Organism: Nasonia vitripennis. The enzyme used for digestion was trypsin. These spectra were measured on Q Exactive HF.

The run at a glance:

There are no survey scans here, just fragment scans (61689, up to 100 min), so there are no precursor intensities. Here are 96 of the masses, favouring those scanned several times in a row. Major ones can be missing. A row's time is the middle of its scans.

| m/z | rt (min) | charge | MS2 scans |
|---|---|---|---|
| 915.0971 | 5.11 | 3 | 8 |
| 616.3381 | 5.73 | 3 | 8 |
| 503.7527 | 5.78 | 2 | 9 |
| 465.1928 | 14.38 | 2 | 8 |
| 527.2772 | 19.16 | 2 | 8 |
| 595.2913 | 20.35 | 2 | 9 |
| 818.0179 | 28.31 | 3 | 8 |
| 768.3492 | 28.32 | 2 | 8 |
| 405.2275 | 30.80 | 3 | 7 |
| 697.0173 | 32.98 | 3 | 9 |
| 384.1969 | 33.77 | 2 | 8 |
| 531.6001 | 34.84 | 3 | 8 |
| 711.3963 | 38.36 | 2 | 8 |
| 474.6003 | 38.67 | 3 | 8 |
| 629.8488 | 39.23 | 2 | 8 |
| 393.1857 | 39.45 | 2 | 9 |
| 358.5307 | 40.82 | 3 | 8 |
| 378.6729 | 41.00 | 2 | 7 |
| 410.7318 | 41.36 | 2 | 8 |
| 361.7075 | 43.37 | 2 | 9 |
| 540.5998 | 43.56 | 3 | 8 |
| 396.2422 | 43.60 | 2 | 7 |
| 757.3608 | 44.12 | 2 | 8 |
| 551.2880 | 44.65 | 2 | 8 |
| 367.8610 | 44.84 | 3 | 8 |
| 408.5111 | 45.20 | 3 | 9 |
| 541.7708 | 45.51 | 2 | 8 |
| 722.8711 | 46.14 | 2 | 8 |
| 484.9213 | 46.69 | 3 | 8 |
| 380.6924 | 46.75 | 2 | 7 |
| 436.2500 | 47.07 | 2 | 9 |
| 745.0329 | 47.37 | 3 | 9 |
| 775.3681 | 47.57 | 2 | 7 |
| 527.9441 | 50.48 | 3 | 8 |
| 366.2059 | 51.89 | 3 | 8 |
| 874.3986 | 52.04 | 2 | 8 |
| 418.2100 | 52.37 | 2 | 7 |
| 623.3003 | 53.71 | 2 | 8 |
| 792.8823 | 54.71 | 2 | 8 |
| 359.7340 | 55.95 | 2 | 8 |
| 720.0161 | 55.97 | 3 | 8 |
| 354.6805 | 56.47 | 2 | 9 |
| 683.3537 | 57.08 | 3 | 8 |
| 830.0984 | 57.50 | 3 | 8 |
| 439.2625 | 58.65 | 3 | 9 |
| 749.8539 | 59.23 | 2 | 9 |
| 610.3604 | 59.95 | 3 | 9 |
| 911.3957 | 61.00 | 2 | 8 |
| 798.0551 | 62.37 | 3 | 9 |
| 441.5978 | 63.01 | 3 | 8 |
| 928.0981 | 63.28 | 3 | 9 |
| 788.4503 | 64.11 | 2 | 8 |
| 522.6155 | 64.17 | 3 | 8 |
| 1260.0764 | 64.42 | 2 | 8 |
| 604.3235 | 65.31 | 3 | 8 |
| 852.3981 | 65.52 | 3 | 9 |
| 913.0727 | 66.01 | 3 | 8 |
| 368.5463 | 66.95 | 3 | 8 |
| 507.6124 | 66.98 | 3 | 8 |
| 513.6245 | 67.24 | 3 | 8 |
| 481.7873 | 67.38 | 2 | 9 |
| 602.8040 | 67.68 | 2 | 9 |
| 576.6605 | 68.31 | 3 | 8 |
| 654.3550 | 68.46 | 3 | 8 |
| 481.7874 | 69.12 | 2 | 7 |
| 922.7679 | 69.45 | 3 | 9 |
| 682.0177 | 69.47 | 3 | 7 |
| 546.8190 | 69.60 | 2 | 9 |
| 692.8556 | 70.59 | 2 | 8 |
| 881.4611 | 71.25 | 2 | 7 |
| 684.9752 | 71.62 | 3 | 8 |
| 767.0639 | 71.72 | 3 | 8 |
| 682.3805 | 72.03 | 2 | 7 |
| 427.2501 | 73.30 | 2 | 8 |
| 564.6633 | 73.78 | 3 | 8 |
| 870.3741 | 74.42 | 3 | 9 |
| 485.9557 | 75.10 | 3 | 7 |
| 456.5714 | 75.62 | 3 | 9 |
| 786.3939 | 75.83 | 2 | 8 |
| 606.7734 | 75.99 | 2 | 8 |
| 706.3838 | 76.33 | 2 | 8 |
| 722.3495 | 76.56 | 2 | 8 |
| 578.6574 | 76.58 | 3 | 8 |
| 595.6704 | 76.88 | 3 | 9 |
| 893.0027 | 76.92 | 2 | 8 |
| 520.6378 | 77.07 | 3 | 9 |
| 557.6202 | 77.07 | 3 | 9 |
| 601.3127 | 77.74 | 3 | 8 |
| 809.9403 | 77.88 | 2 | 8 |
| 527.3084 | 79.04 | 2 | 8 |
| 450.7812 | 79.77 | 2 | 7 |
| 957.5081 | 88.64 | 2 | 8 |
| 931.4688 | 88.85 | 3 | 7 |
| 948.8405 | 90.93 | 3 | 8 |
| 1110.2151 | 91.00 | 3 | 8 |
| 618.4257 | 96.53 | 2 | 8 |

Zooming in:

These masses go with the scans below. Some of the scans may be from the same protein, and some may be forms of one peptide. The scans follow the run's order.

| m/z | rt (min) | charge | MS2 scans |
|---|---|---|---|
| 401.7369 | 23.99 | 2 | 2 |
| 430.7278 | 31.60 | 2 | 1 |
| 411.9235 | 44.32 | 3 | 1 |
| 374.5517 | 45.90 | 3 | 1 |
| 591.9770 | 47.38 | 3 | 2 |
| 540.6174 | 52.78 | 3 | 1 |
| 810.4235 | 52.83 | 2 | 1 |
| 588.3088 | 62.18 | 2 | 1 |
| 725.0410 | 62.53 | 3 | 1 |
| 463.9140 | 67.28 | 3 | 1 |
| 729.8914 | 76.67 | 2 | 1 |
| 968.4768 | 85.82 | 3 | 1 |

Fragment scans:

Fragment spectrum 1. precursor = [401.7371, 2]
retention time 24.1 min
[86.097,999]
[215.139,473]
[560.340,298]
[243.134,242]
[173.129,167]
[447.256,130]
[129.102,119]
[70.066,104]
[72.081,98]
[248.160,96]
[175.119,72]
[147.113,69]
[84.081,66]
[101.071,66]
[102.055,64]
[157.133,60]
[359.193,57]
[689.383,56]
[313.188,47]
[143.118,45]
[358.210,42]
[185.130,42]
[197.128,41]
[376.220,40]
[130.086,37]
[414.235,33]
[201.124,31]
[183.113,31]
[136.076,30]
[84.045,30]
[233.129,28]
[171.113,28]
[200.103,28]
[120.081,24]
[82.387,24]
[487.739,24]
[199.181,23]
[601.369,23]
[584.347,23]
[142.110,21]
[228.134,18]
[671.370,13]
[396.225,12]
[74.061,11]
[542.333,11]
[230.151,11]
Peak annotations: 147.11 y1 +K, 248.16 y2 +T, 376.22 y3 +Q, 447.26 y4 +A, 560.34 y5 +L, 689.38 y6 +E, 243.13 b2 +LE, 129.10 y1-H2O, 130.09 y1-NH3, 230.15 y2-H2O, 358.21 y3-H2O, 359.19 y3-NH3, 542.33 y5-H2O, 671.37 y6-H2O, 215.14 a2, 157.13 int(LA-CO), 185.13 int(LA), 200.10 int(AQ), 313.19 int(LAQ), 414.24 int(LAQT), 74.06 imm T, 84.05 imm E-H2O, 84.08 imm K-NH3, 86.10 imm L/I, 101.07 imm Q, 102.06 imm E
Likeliest peptide: LELAQTK, 98%
Protein: 26S proteasome non-ATPase regulatory subunit 6 (100123673, A0A7M7LK01)

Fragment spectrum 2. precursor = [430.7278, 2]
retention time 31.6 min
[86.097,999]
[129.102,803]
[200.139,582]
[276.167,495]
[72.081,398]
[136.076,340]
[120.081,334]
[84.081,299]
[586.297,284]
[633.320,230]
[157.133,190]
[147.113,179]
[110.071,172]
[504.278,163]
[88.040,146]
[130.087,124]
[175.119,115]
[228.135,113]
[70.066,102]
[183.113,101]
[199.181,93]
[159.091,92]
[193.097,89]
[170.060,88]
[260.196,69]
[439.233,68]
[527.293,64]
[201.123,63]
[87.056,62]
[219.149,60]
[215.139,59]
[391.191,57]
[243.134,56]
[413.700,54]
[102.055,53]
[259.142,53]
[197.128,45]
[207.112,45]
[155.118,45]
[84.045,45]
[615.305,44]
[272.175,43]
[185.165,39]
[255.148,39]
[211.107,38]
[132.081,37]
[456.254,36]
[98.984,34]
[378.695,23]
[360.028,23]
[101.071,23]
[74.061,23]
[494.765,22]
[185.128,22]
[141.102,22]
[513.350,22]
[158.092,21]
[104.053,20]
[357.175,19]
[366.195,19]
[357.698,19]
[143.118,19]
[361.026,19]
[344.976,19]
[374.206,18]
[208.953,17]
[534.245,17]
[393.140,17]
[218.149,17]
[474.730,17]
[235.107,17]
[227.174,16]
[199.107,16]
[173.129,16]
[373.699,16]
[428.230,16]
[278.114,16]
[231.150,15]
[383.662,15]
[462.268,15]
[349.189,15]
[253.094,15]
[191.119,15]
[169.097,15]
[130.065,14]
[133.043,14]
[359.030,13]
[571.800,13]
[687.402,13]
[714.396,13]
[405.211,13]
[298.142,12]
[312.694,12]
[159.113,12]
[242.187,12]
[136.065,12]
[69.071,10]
Peak annotations: 175.12 y1 +R, 276.17 y2 +T, 391.19 y3 +D, 504.28 y4 +L, 633.32 y5 +E, 228.14 b2 +NL, 357.18 b3 +E, 158.09 y1-NH3, 259.14 y2-NH3, 615.31 y5-H2O, 211.11 b2-NH3, 87.06 a1, 200.14 a2, 74.06 imm T, 84.05 imm E-H2O, 86.10 imm L/I, 88.04 imm D, 102.06 imm E
Likeliest peptide: NLELDTR, 85%; else anything else, 15%
Protein: Uncharacterized protein (A0A7M6W8J7)

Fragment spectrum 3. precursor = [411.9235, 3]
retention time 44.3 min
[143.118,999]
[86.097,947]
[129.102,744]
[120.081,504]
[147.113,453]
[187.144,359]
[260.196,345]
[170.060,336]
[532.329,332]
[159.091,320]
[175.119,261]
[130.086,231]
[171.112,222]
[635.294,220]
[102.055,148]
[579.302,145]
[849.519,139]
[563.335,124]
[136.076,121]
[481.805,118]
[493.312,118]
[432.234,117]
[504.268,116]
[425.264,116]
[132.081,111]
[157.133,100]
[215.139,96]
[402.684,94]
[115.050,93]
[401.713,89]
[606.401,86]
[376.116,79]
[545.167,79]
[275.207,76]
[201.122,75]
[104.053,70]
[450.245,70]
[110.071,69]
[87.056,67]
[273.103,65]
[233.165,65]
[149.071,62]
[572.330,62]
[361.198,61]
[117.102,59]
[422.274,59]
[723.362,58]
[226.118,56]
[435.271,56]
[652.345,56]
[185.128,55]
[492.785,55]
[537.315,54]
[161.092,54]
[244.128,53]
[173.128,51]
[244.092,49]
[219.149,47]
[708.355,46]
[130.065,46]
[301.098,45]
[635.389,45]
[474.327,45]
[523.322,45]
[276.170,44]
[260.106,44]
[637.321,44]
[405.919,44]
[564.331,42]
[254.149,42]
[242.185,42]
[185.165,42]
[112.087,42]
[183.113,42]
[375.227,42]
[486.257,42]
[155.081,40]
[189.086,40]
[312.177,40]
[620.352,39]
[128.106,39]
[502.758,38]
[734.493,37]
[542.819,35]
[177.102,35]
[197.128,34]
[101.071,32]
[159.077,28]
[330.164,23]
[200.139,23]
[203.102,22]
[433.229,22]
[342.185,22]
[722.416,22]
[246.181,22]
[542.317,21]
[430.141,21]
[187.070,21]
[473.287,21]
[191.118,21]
Peak annotations: 147.11 y1 +K, 275.21 y2 +K, 422.27 y3 +F, 493.31 y4 +A, 606.40 y5 +L, 734.49 y6 +K, 849.52 y7 +D, 425.26 y7 2+, 481.81 y8 2+ +L, 532.33 y9 2+ +T, 171.11 b2 +GL, 129.10 y1-H2O, 130.09 y1-NH3, 473.29 y8-NH3 2+, 523.32 y9-H2O 2+, 254.15 b3-H2O, 143.12 a2, 405.92 parent-H2O 3+, 157.13 int(LA-CO), 185.13 int(LA), 187.14 int(LT-CO), 197.13 int(LT-H2O), 215.14 int(LT), 242.19 int(KL), 244.13 int(DK), 276.17 int(FK), 330.16 int(TLD), 86.10 imm L/I, 120.08 imm F
Likeliest peptide: GLTLDKLAFKK, 99%
Protein: DNA replication licensing factor MCM2 (A0A7M7LQN2)

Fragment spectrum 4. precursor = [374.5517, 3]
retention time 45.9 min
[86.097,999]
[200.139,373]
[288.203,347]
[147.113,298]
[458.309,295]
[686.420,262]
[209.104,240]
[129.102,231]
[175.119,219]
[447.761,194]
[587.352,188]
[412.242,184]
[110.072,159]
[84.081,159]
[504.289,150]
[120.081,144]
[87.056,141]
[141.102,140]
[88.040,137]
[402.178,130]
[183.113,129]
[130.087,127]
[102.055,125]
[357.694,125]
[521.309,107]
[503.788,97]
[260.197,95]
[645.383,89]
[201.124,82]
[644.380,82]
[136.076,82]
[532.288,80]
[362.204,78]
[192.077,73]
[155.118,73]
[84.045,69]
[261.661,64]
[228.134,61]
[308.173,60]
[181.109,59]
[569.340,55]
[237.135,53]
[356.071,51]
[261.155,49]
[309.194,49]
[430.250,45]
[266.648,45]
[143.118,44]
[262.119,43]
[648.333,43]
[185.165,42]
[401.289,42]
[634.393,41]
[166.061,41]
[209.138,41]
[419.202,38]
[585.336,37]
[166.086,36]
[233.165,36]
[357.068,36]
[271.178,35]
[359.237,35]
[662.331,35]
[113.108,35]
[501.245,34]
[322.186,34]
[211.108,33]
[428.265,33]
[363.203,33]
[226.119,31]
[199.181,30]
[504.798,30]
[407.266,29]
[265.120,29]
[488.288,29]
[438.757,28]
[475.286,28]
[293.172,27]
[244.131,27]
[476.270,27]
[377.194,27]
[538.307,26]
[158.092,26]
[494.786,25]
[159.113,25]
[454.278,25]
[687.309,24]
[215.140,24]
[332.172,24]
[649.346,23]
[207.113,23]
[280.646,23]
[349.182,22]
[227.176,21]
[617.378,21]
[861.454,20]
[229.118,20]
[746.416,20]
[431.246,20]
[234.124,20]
Peak annotations: 175.12 y1 +R, 288.20 y2 +L, 401.29 y3 +L, 458.31 y4 +G, 587.35 y5 +E, 686.42 y6 +V, 412.24 y7 2+ +H, 447.76 y8 2+ +A, 228.13 b2 +NL, 158.09 y1-NH3, 569.34 y5-H2O, 438.76 y8-H2O 2+, 211.11 b2-NH3, 419.20 b4-NH3, 87.06 a1, 200.14 a2, 271.18 a3, 181.11 int(AH-CO), 199.18 int(LL-CO), 201.12 int(VE-CO), 209.10 int(AH), 209.14 int(HV-CO), 227.18 int(LL), 229.12 int(VE), 237.14 int(HV), 308.17 int(AHV), 322.19 int(LAH), 84.05 imm E-H2O, 86.10 imm L/I, 102.06 imm E, 110.07 imm H
Likeliest peptide: NLAHVEGLLR, 99%
Protein: 26S proteasome non-ATPase regulatory subunit 6 (100123673, A0A7M7LK01)

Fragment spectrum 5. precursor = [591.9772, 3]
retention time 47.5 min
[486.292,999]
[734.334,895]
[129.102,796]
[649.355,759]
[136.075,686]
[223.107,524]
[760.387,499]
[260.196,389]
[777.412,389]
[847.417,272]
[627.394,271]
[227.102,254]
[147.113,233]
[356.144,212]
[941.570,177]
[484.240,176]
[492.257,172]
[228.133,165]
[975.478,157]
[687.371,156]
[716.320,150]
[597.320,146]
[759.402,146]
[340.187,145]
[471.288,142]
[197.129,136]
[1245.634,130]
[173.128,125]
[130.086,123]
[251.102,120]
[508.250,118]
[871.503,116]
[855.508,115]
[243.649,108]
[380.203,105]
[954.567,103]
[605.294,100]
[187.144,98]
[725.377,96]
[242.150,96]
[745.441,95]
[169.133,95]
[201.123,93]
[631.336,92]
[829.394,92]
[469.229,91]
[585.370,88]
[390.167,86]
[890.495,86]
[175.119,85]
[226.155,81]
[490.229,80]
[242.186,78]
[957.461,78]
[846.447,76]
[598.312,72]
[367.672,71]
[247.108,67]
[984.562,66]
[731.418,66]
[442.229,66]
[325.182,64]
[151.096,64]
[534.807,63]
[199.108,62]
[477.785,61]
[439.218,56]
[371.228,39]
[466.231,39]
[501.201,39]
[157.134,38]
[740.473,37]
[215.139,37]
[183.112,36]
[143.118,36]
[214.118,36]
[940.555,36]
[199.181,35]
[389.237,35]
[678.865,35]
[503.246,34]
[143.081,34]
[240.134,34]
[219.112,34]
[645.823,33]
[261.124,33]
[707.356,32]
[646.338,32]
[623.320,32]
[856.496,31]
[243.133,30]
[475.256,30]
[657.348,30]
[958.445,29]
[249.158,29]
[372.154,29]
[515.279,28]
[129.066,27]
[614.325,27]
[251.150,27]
Peak annotations: nothing assigned
Likeliest peptide: no peptide assigned

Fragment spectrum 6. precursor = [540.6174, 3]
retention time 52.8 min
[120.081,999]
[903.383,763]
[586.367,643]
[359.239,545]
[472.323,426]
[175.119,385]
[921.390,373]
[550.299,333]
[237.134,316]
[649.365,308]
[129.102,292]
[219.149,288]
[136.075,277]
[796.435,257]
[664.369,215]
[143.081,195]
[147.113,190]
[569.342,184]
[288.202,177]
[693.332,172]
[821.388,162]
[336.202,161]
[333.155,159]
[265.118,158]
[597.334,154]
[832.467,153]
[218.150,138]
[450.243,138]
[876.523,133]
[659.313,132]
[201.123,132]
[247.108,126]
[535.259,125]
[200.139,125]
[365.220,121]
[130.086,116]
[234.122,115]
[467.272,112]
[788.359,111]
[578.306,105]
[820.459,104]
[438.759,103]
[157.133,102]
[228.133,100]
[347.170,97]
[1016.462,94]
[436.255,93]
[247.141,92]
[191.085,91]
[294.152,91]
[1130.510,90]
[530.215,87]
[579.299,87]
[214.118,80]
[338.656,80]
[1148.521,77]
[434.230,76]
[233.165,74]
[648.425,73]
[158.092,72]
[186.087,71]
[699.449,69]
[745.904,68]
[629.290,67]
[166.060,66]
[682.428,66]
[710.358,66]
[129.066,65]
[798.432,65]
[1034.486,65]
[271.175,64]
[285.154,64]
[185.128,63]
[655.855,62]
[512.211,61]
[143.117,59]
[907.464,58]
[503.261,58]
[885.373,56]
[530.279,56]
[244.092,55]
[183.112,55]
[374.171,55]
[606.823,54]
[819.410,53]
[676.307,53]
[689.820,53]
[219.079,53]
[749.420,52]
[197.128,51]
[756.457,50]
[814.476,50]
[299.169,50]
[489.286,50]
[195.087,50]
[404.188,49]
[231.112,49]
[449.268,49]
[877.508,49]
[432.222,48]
Peak annotations: 175.12 y1 +R, 288.20 y2 +I, 359.24 y3 +A, 472.32 y4 +L, 586.37 y5 +N, 699.45 y6 +I, 814.48 y7 +D, 664.37 y11 2+, 745.90 y12 2+ +Y, 921.39 b7, 1034.49 b8 +I, 1148.52 b9 +N, 158.09 y1-NH3, 271.18 y2-NH3, 569.34 y5-NH3, 682.43 y6-NH3, 655.86 y11-NH3 2+, 374.17 b3-H2O, 659.31 b5-H2O, 788.36 b6-H2O, 903.38 b7-H2O, 1016.46 b8-H2O, 1130.51 b9-H2O, 265.12 a2, 299.17 int(NLA), 136.08 imm Y
Likeliest peptide: EYVREEDINLAIR, 99%
Protein: DNA replication licensing factor MCM2 (A0A7M7LQN2)
Looks chimeric with: VHVNQDQFVNAFAK (3+), giving 147.11 y1, 218.15 y2, 237.13 b2, 336.20 b3, 365.22 y3, 436.26 y4, 450.24 b4, 550.30 y5, 578.31 b5, 649.37 y6, 693.33 b6, 796.44 y7, 821.39 b7

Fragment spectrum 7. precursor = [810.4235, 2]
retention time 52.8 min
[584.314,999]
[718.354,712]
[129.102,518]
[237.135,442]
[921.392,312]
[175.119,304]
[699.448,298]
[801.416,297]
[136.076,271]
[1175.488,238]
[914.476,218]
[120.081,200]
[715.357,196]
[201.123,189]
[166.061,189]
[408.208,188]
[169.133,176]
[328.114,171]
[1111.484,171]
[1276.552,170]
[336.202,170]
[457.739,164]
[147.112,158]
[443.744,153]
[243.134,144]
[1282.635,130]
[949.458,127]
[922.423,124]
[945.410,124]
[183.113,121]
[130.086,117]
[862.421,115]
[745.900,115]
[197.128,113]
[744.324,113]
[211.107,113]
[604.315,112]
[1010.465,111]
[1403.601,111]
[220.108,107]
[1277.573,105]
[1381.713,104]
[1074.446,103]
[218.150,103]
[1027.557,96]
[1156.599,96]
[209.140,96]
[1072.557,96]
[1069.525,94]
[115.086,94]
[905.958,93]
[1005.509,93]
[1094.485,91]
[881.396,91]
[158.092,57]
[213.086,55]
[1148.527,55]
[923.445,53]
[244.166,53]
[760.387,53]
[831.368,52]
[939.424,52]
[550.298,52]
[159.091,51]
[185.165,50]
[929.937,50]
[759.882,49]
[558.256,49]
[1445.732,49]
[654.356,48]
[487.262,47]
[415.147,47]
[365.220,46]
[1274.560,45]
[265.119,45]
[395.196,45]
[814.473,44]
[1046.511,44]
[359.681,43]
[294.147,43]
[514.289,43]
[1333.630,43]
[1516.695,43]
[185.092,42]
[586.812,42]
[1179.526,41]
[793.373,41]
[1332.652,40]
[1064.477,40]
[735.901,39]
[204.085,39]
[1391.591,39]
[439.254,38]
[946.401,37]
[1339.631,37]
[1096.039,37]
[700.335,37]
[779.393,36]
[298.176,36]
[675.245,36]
The same neutral mass as scan 6, at another charge and at about the same time. The peaks in common include that scan's b7, b9, y1, y6, y7 and y12 2+.
Peak annotations: 175.12 y1 +R, 699.45 y6, 814.47 y7 +D, 1072.56 y9 +EE, 745.90 y12 2+ +YVR, 921.39 b7, 1148.53 b9 +IN, 1332.65 b11 +LA, 1445.73 b12 +I, 158.09 y1-NH3, 265.12 a2, 801.42 parent-H2O 2+, 136.08 imm Y
Likeliest peptide: EYVREEDINLAIR, 99%
Protein: DNA replication licensing factor MCM2 (A0A7M7LQN2)
Looks chimeric with: KM[+15.9949]AASVNPVIEVTENSGEYTM[+15.9949]K (3+), giving 147.11 y1, 294.15 y2, 395.20 y3, 558.26 y4, 604.32 b6, 718.35 b7, 744.32 y6, 914.48 b9, 1027.56 b10, 1074.45 y9, 1156.60 b11, 1175.49 y10, 1274.56 y11, 1403.60 y12

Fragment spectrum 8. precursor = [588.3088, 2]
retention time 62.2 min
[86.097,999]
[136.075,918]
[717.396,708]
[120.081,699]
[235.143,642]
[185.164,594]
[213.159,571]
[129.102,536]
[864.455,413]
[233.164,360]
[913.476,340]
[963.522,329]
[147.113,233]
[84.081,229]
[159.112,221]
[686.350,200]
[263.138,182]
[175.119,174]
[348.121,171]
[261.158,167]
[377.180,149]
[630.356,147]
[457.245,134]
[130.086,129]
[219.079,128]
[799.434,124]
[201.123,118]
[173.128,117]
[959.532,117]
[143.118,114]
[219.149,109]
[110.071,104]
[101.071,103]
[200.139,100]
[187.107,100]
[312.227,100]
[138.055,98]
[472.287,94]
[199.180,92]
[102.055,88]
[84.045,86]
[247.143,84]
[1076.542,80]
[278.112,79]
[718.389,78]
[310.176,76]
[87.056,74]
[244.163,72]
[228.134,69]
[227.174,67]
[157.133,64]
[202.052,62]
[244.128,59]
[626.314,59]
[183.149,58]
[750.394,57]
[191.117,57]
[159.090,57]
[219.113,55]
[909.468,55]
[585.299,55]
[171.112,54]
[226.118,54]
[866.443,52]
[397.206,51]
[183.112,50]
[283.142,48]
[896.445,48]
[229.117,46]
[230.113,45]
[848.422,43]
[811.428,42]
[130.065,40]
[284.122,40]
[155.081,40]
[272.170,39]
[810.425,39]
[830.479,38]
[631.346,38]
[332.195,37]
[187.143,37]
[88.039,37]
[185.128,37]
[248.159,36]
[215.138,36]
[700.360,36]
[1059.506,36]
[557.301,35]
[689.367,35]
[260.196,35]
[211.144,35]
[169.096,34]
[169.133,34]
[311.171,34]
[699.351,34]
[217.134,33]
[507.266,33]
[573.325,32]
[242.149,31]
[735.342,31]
Peak annotations: 147.11 y1 +K, 310.18 y2 +Y, 457.25 y3 +F, 585.30 y4 +Q, 686.35 y5 +T, 799.43 y6 +L, 913.48 y7 +N, 1076.54 y8 +Y, 263.14 b2 +VY, 377.18 b3 +N, 866.44 b7, 129.10 y1-H2O, 130.09 y1-NH3, 896.45 y7-NH3, 1059.51 y8-NH3, 848.42 b7-H2O, 235.14 a2, 84.05 imm Q-NH3, 84.08 imm K-NH3, 86.10 imm L/I, 87.06 imm N, 101.07 imm Q, 120.08 imm F, 136.08 imm Y
Likeliest peptide: VYNLTQFYK, 99%
Protein: DNA replication licensing factor MCM2 (A0A7M7LQN2)
Looks chimeric with: VIVFSGTPSLR (2+), giving 175.12 y1, 213.16 b2, 312.23 b3, 472.29 y4, 630.36 y6, 864.46 y8, 963.52 y9

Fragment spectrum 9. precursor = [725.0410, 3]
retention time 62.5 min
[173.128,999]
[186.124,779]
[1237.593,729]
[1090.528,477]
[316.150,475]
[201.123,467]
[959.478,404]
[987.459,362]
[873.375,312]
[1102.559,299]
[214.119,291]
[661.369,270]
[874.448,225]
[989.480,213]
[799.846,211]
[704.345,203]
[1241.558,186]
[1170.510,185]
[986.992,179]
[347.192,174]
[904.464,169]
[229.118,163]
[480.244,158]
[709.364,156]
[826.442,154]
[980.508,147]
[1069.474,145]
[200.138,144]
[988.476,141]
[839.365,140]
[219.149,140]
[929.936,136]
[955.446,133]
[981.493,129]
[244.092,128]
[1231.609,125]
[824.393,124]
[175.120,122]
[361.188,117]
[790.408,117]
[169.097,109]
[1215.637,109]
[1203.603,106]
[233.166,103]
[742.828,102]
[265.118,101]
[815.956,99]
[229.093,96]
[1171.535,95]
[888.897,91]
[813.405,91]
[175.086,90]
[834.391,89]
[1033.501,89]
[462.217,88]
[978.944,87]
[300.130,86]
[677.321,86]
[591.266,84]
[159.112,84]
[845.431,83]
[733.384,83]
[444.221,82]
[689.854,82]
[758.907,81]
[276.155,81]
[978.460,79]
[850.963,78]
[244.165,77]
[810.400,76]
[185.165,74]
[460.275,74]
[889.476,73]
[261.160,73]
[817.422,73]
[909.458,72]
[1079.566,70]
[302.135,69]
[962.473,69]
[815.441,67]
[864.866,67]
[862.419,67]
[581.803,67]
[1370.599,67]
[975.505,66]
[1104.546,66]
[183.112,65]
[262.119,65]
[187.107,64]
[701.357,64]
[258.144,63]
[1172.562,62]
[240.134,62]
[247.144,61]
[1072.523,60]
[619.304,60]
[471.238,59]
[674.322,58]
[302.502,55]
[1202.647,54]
Peak annotations: 276.16 y2 +EK, 347.19 y3 +A, 462.22 y4 +D, 591.27 y5 +E, 704.35 y6 +I, 817.42 y7 +I, 874.45 y8 +G, 989.48 y9 +D, 1102.56 y10 +L, 1231.61 y11 +E, 986.99 y17 2+, 200.14 b2 +AK, 813.41 b7, 258.14 y2-H2O, 183.11 b2-NH3, 904.46 b16-H2O 2+
Likeliest peptide: AKNEEQLKELDGIIEDAEK isolated at M+1, 99%
Protein: 26S proteasome non-ATPase regulatory subunit 6 (100123673, A0A7M7LK01)

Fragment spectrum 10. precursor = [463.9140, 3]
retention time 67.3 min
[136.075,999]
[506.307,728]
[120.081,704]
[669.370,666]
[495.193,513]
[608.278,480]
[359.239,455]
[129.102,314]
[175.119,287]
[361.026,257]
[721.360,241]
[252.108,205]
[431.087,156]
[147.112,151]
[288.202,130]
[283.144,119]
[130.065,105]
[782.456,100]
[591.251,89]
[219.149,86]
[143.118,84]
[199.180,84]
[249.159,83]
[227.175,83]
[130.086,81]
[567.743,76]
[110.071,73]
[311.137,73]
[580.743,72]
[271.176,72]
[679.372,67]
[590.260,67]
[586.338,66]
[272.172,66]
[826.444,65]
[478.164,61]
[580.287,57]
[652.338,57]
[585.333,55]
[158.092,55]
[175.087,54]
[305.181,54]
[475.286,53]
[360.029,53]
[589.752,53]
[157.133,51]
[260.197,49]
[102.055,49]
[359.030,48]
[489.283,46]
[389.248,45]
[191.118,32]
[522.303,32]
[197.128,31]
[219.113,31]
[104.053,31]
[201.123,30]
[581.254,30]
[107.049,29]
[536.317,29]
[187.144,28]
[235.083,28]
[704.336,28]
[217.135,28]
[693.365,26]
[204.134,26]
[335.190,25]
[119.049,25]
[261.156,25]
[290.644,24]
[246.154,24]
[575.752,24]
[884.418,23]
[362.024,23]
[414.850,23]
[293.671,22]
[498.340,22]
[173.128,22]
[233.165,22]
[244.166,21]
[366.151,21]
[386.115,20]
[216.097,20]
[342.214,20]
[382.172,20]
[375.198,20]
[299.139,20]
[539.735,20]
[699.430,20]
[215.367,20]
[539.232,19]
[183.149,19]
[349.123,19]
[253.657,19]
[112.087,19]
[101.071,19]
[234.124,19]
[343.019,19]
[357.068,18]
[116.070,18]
Peak annotations: 175.12 y1 +R, 288.20 y2 +L, 359.24 y3 +A, 506.31 y4 +F, 253.66 y4 2+, 669.37 y5 +Y, 335.19 y5 2+, 782.46 y6 +L, 252.11 b2 +NH, 366.15 b3 +N, 495.19 b4 +E, 608.28 b5 +L, 721.36 b6 +L, 884.42 b7 +Y, 158.09 y1-NH3, 271.18 y2-NH3, 342.21 y3-NH3, 489.28 y4-NH3, 652.34 y5-NH3, 235.08 b2-NH3, 349.12 b3-NH3, 478.16 b4-NH3, 591.25 b5-NH3, 704.34 b6-NH3, 693.37 a6, 191.12 int(FA-CO), 199.18 int(LL-CO), 219.11 int(FA), 227.18 int(LL), 283.14 int(YF-CO), 311.14 int(YF), 382.17 int(YFA), 102.06 imm E, 110.07 imm H, 112.09 imm R-NH3, 120.08 imm F, 136.08 imm Y
Likeliest peptide: NHNELLYFALR, 99%
Protein: DNA replication licensing factor MCM2 (A0A7M7LQN2)

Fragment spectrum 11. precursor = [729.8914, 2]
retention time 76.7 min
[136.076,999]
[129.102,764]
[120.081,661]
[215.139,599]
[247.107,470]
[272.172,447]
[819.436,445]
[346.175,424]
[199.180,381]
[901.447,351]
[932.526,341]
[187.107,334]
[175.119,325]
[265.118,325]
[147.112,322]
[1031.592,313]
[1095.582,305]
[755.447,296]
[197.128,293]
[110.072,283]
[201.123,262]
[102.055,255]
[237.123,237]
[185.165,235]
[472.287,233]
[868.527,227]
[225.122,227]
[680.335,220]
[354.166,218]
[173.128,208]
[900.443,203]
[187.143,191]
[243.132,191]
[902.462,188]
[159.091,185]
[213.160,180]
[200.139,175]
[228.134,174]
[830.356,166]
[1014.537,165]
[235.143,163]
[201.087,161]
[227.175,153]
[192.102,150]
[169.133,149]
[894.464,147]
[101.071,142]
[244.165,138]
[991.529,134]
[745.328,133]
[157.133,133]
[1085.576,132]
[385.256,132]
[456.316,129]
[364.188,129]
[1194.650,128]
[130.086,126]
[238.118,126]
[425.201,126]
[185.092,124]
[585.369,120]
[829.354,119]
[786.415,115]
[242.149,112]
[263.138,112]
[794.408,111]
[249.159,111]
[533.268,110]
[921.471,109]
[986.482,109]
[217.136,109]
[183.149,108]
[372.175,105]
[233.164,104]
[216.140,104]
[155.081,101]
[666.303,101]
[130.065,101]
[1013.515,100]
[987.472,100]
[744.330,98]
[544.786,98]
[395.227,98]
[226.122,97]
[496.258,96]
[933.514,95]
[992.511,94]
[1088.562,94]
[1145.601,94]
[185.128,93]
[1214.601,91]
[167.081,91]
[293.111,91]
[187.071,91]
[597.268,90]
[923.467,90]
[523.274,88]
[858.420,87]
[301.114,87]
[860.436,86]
Peak annotations: 175.12 y1 +R, 272.17 y2 +P, 385.26 y3 +L, 472.29 y4 +S, 585.37 y5 +I, 819.44 y7 +SM[+15.9949], 932.53 y8 +L, 1095.58 y9 +Y, 1194.65 y10 +V, 265.12 b2 +YT, 364.19 b3 +V, 987.47 b8, 868.53 y8-CH4SO, 1031.59 y9-CH4SO, 247.11 b2-H2O, 346.18 b3-H2O, 237.12 a2, 136.08 imm Y
Likeliest peptide: YTVYLSM[+15.9949]ISLPR, 90%
Protein: 26S proteasome non-ATPase regulatory subunit 6 (100123673, A0A7M7LK01)

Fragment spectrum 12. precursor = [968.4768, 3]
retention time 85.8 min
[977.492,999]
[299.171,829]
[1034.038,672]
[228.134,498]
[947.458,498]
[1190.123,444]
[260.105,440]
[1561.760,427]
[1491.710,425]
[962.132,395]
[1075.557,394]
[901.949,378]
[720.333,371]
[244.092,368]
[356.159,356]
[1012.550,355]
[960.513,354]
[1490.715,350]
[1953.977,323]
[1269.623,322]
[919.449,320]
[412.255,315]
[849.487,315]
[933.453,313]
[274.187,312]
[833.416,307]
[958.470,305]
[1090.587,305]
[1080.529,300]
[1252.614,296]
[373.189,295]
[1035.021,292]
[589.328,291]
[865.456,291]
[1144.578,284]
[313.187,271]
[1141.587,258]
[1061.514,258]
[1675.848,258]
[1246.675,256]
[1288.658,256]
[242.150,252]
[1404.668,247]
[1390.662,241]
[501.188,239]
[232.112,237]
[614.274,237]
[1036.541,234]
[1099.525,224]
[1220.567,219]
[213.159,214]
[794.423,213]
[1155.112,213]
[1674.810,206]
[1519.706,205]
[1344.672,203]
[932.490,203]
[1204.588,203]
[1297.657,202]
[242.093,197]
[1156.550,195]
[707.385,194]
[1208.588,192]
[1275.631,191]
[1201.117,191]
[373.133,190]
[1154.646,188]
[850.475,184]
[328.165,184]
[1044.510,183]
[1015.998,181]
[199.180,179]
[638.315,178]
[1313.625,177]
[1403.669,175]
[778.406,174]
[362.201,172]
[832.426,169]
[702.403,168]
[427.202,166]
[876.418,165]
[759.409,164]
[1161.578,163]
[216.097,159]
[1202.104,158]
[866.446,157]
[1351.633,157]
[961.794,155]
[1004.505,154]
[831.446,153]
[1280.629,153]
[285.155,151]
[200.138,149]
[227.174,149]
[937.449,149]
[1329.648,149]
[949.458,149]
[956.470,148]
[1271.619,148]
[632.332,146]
Peak annotations: 274.19 y2 +VR, 720.33 y6, 833.42 y7 +L, 947.46 y8 +N, 1075.56 y9 +K, 1204.59 y10 +E, 1275.63 y11 +A, 638.32 y11 2+, 1390.66 y12 +D, 1519.71 y13 +E, 901.95 y16 2+ +GII, 1016.00 y18 2+ +LD, 1080.53 y19 2+ +E, 1144.58 y20 2+ +K, 1201.12 y21 2+ +L, 1329.65 y23 2+ +EQ, 244.09 b2 +NE, 373.13 b3 +E, 501.19 b4 +Q, 614.27 b5 +L, 1099.53 b9, 1156.55 b10 +G, 1269.62 b11 +I, 1035.02 b18 2+, 427.20 b7-H2O 2+, 1252.61 b11-NH3, 216.10 a2, 961.79 parent-H2O 3+, 962.13 parent-NH3 3+, 285.16 int(NLG)
Likeliest peptide: NEEQLKELDGIIEDAEKNLGEMEVR isolated at M+2, 99%
Protein: 26S proteasome non-ATPase regulatory subunit 6 (100123673, A0A7M7LK01)

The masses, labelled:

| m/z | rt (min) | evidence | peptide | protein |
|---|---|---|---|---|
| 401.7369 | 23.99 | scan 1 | LELAQTK | 26S proteasome non-ATPase regulatory subunit 6 (A0A7M7LK01) |
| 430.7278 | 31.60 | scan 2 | NLELDTR | Uncharacterized protein (A0A7M6W8J7) |
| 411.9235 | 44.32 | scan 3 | GLTLDKLAFKK | DNA replication licensing factor MCM2 (A0A7M7LQN2) |
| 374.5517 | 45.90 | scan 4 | NLAHVEGLLR | 26S proteasome non-ATPase regulatory subunit 6 (A0A7M7LK01) |
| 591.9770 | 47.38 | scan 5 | unknown | - |
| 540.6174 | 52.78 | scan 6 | EYVREEDINLAIR | DNA replication licensing factor MCM2 (A0A7M7LQN2) |
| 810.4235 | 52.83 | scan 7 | EYVREEDINLAIR | DNA replication licensing factor MCM2 (A0A7M7LQN2) |
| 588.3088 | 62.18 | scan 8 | VYNLTQFYK | DNA replication licensing factor MCM2 (A0A7M7LQN2) |
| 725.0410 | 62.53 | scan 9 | AKNEEQLKELDGIIEDAEK isolated at M+1 | 26S proteasome non-ATPase regulatory subunit 6 (A0A7M7LK01) |
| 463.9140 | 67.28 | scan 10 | NHNELLYFALR | DNA replication licensing factor MCM2 (A0A7M7LQN2) |
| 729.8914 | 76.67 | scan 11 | YTVYLSM[+15.9949]ISLPR | 26S proteasome non-ATPase regulatory subunit 6 (A0A7M7LK01) |
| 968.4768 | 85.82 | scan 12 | NEEQLKELDGIIEDAEKNLGEMEVR isolated at M+2 | 26S proteasome non-ATPase regulatory subunit 6 (A0A7M7LK01) |

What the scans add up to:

- Scans 1, 4, 9, 11 and 12: 5 peptides of 26S proteasome non-ATPase regulatory subunit 6 (100123673, A0A7M7LK01). These scans cover residues 17-23, 75-101, 222-233 and 274-283 of its 389 residues.
- Scans 3, 6, 7, 8 and 10: 4 peptides of DNA replication licensing factor MCM2 (A0A7M7LQN2). These scans cover residues 753-765, 796-817 and 843-851 of its 879 residues.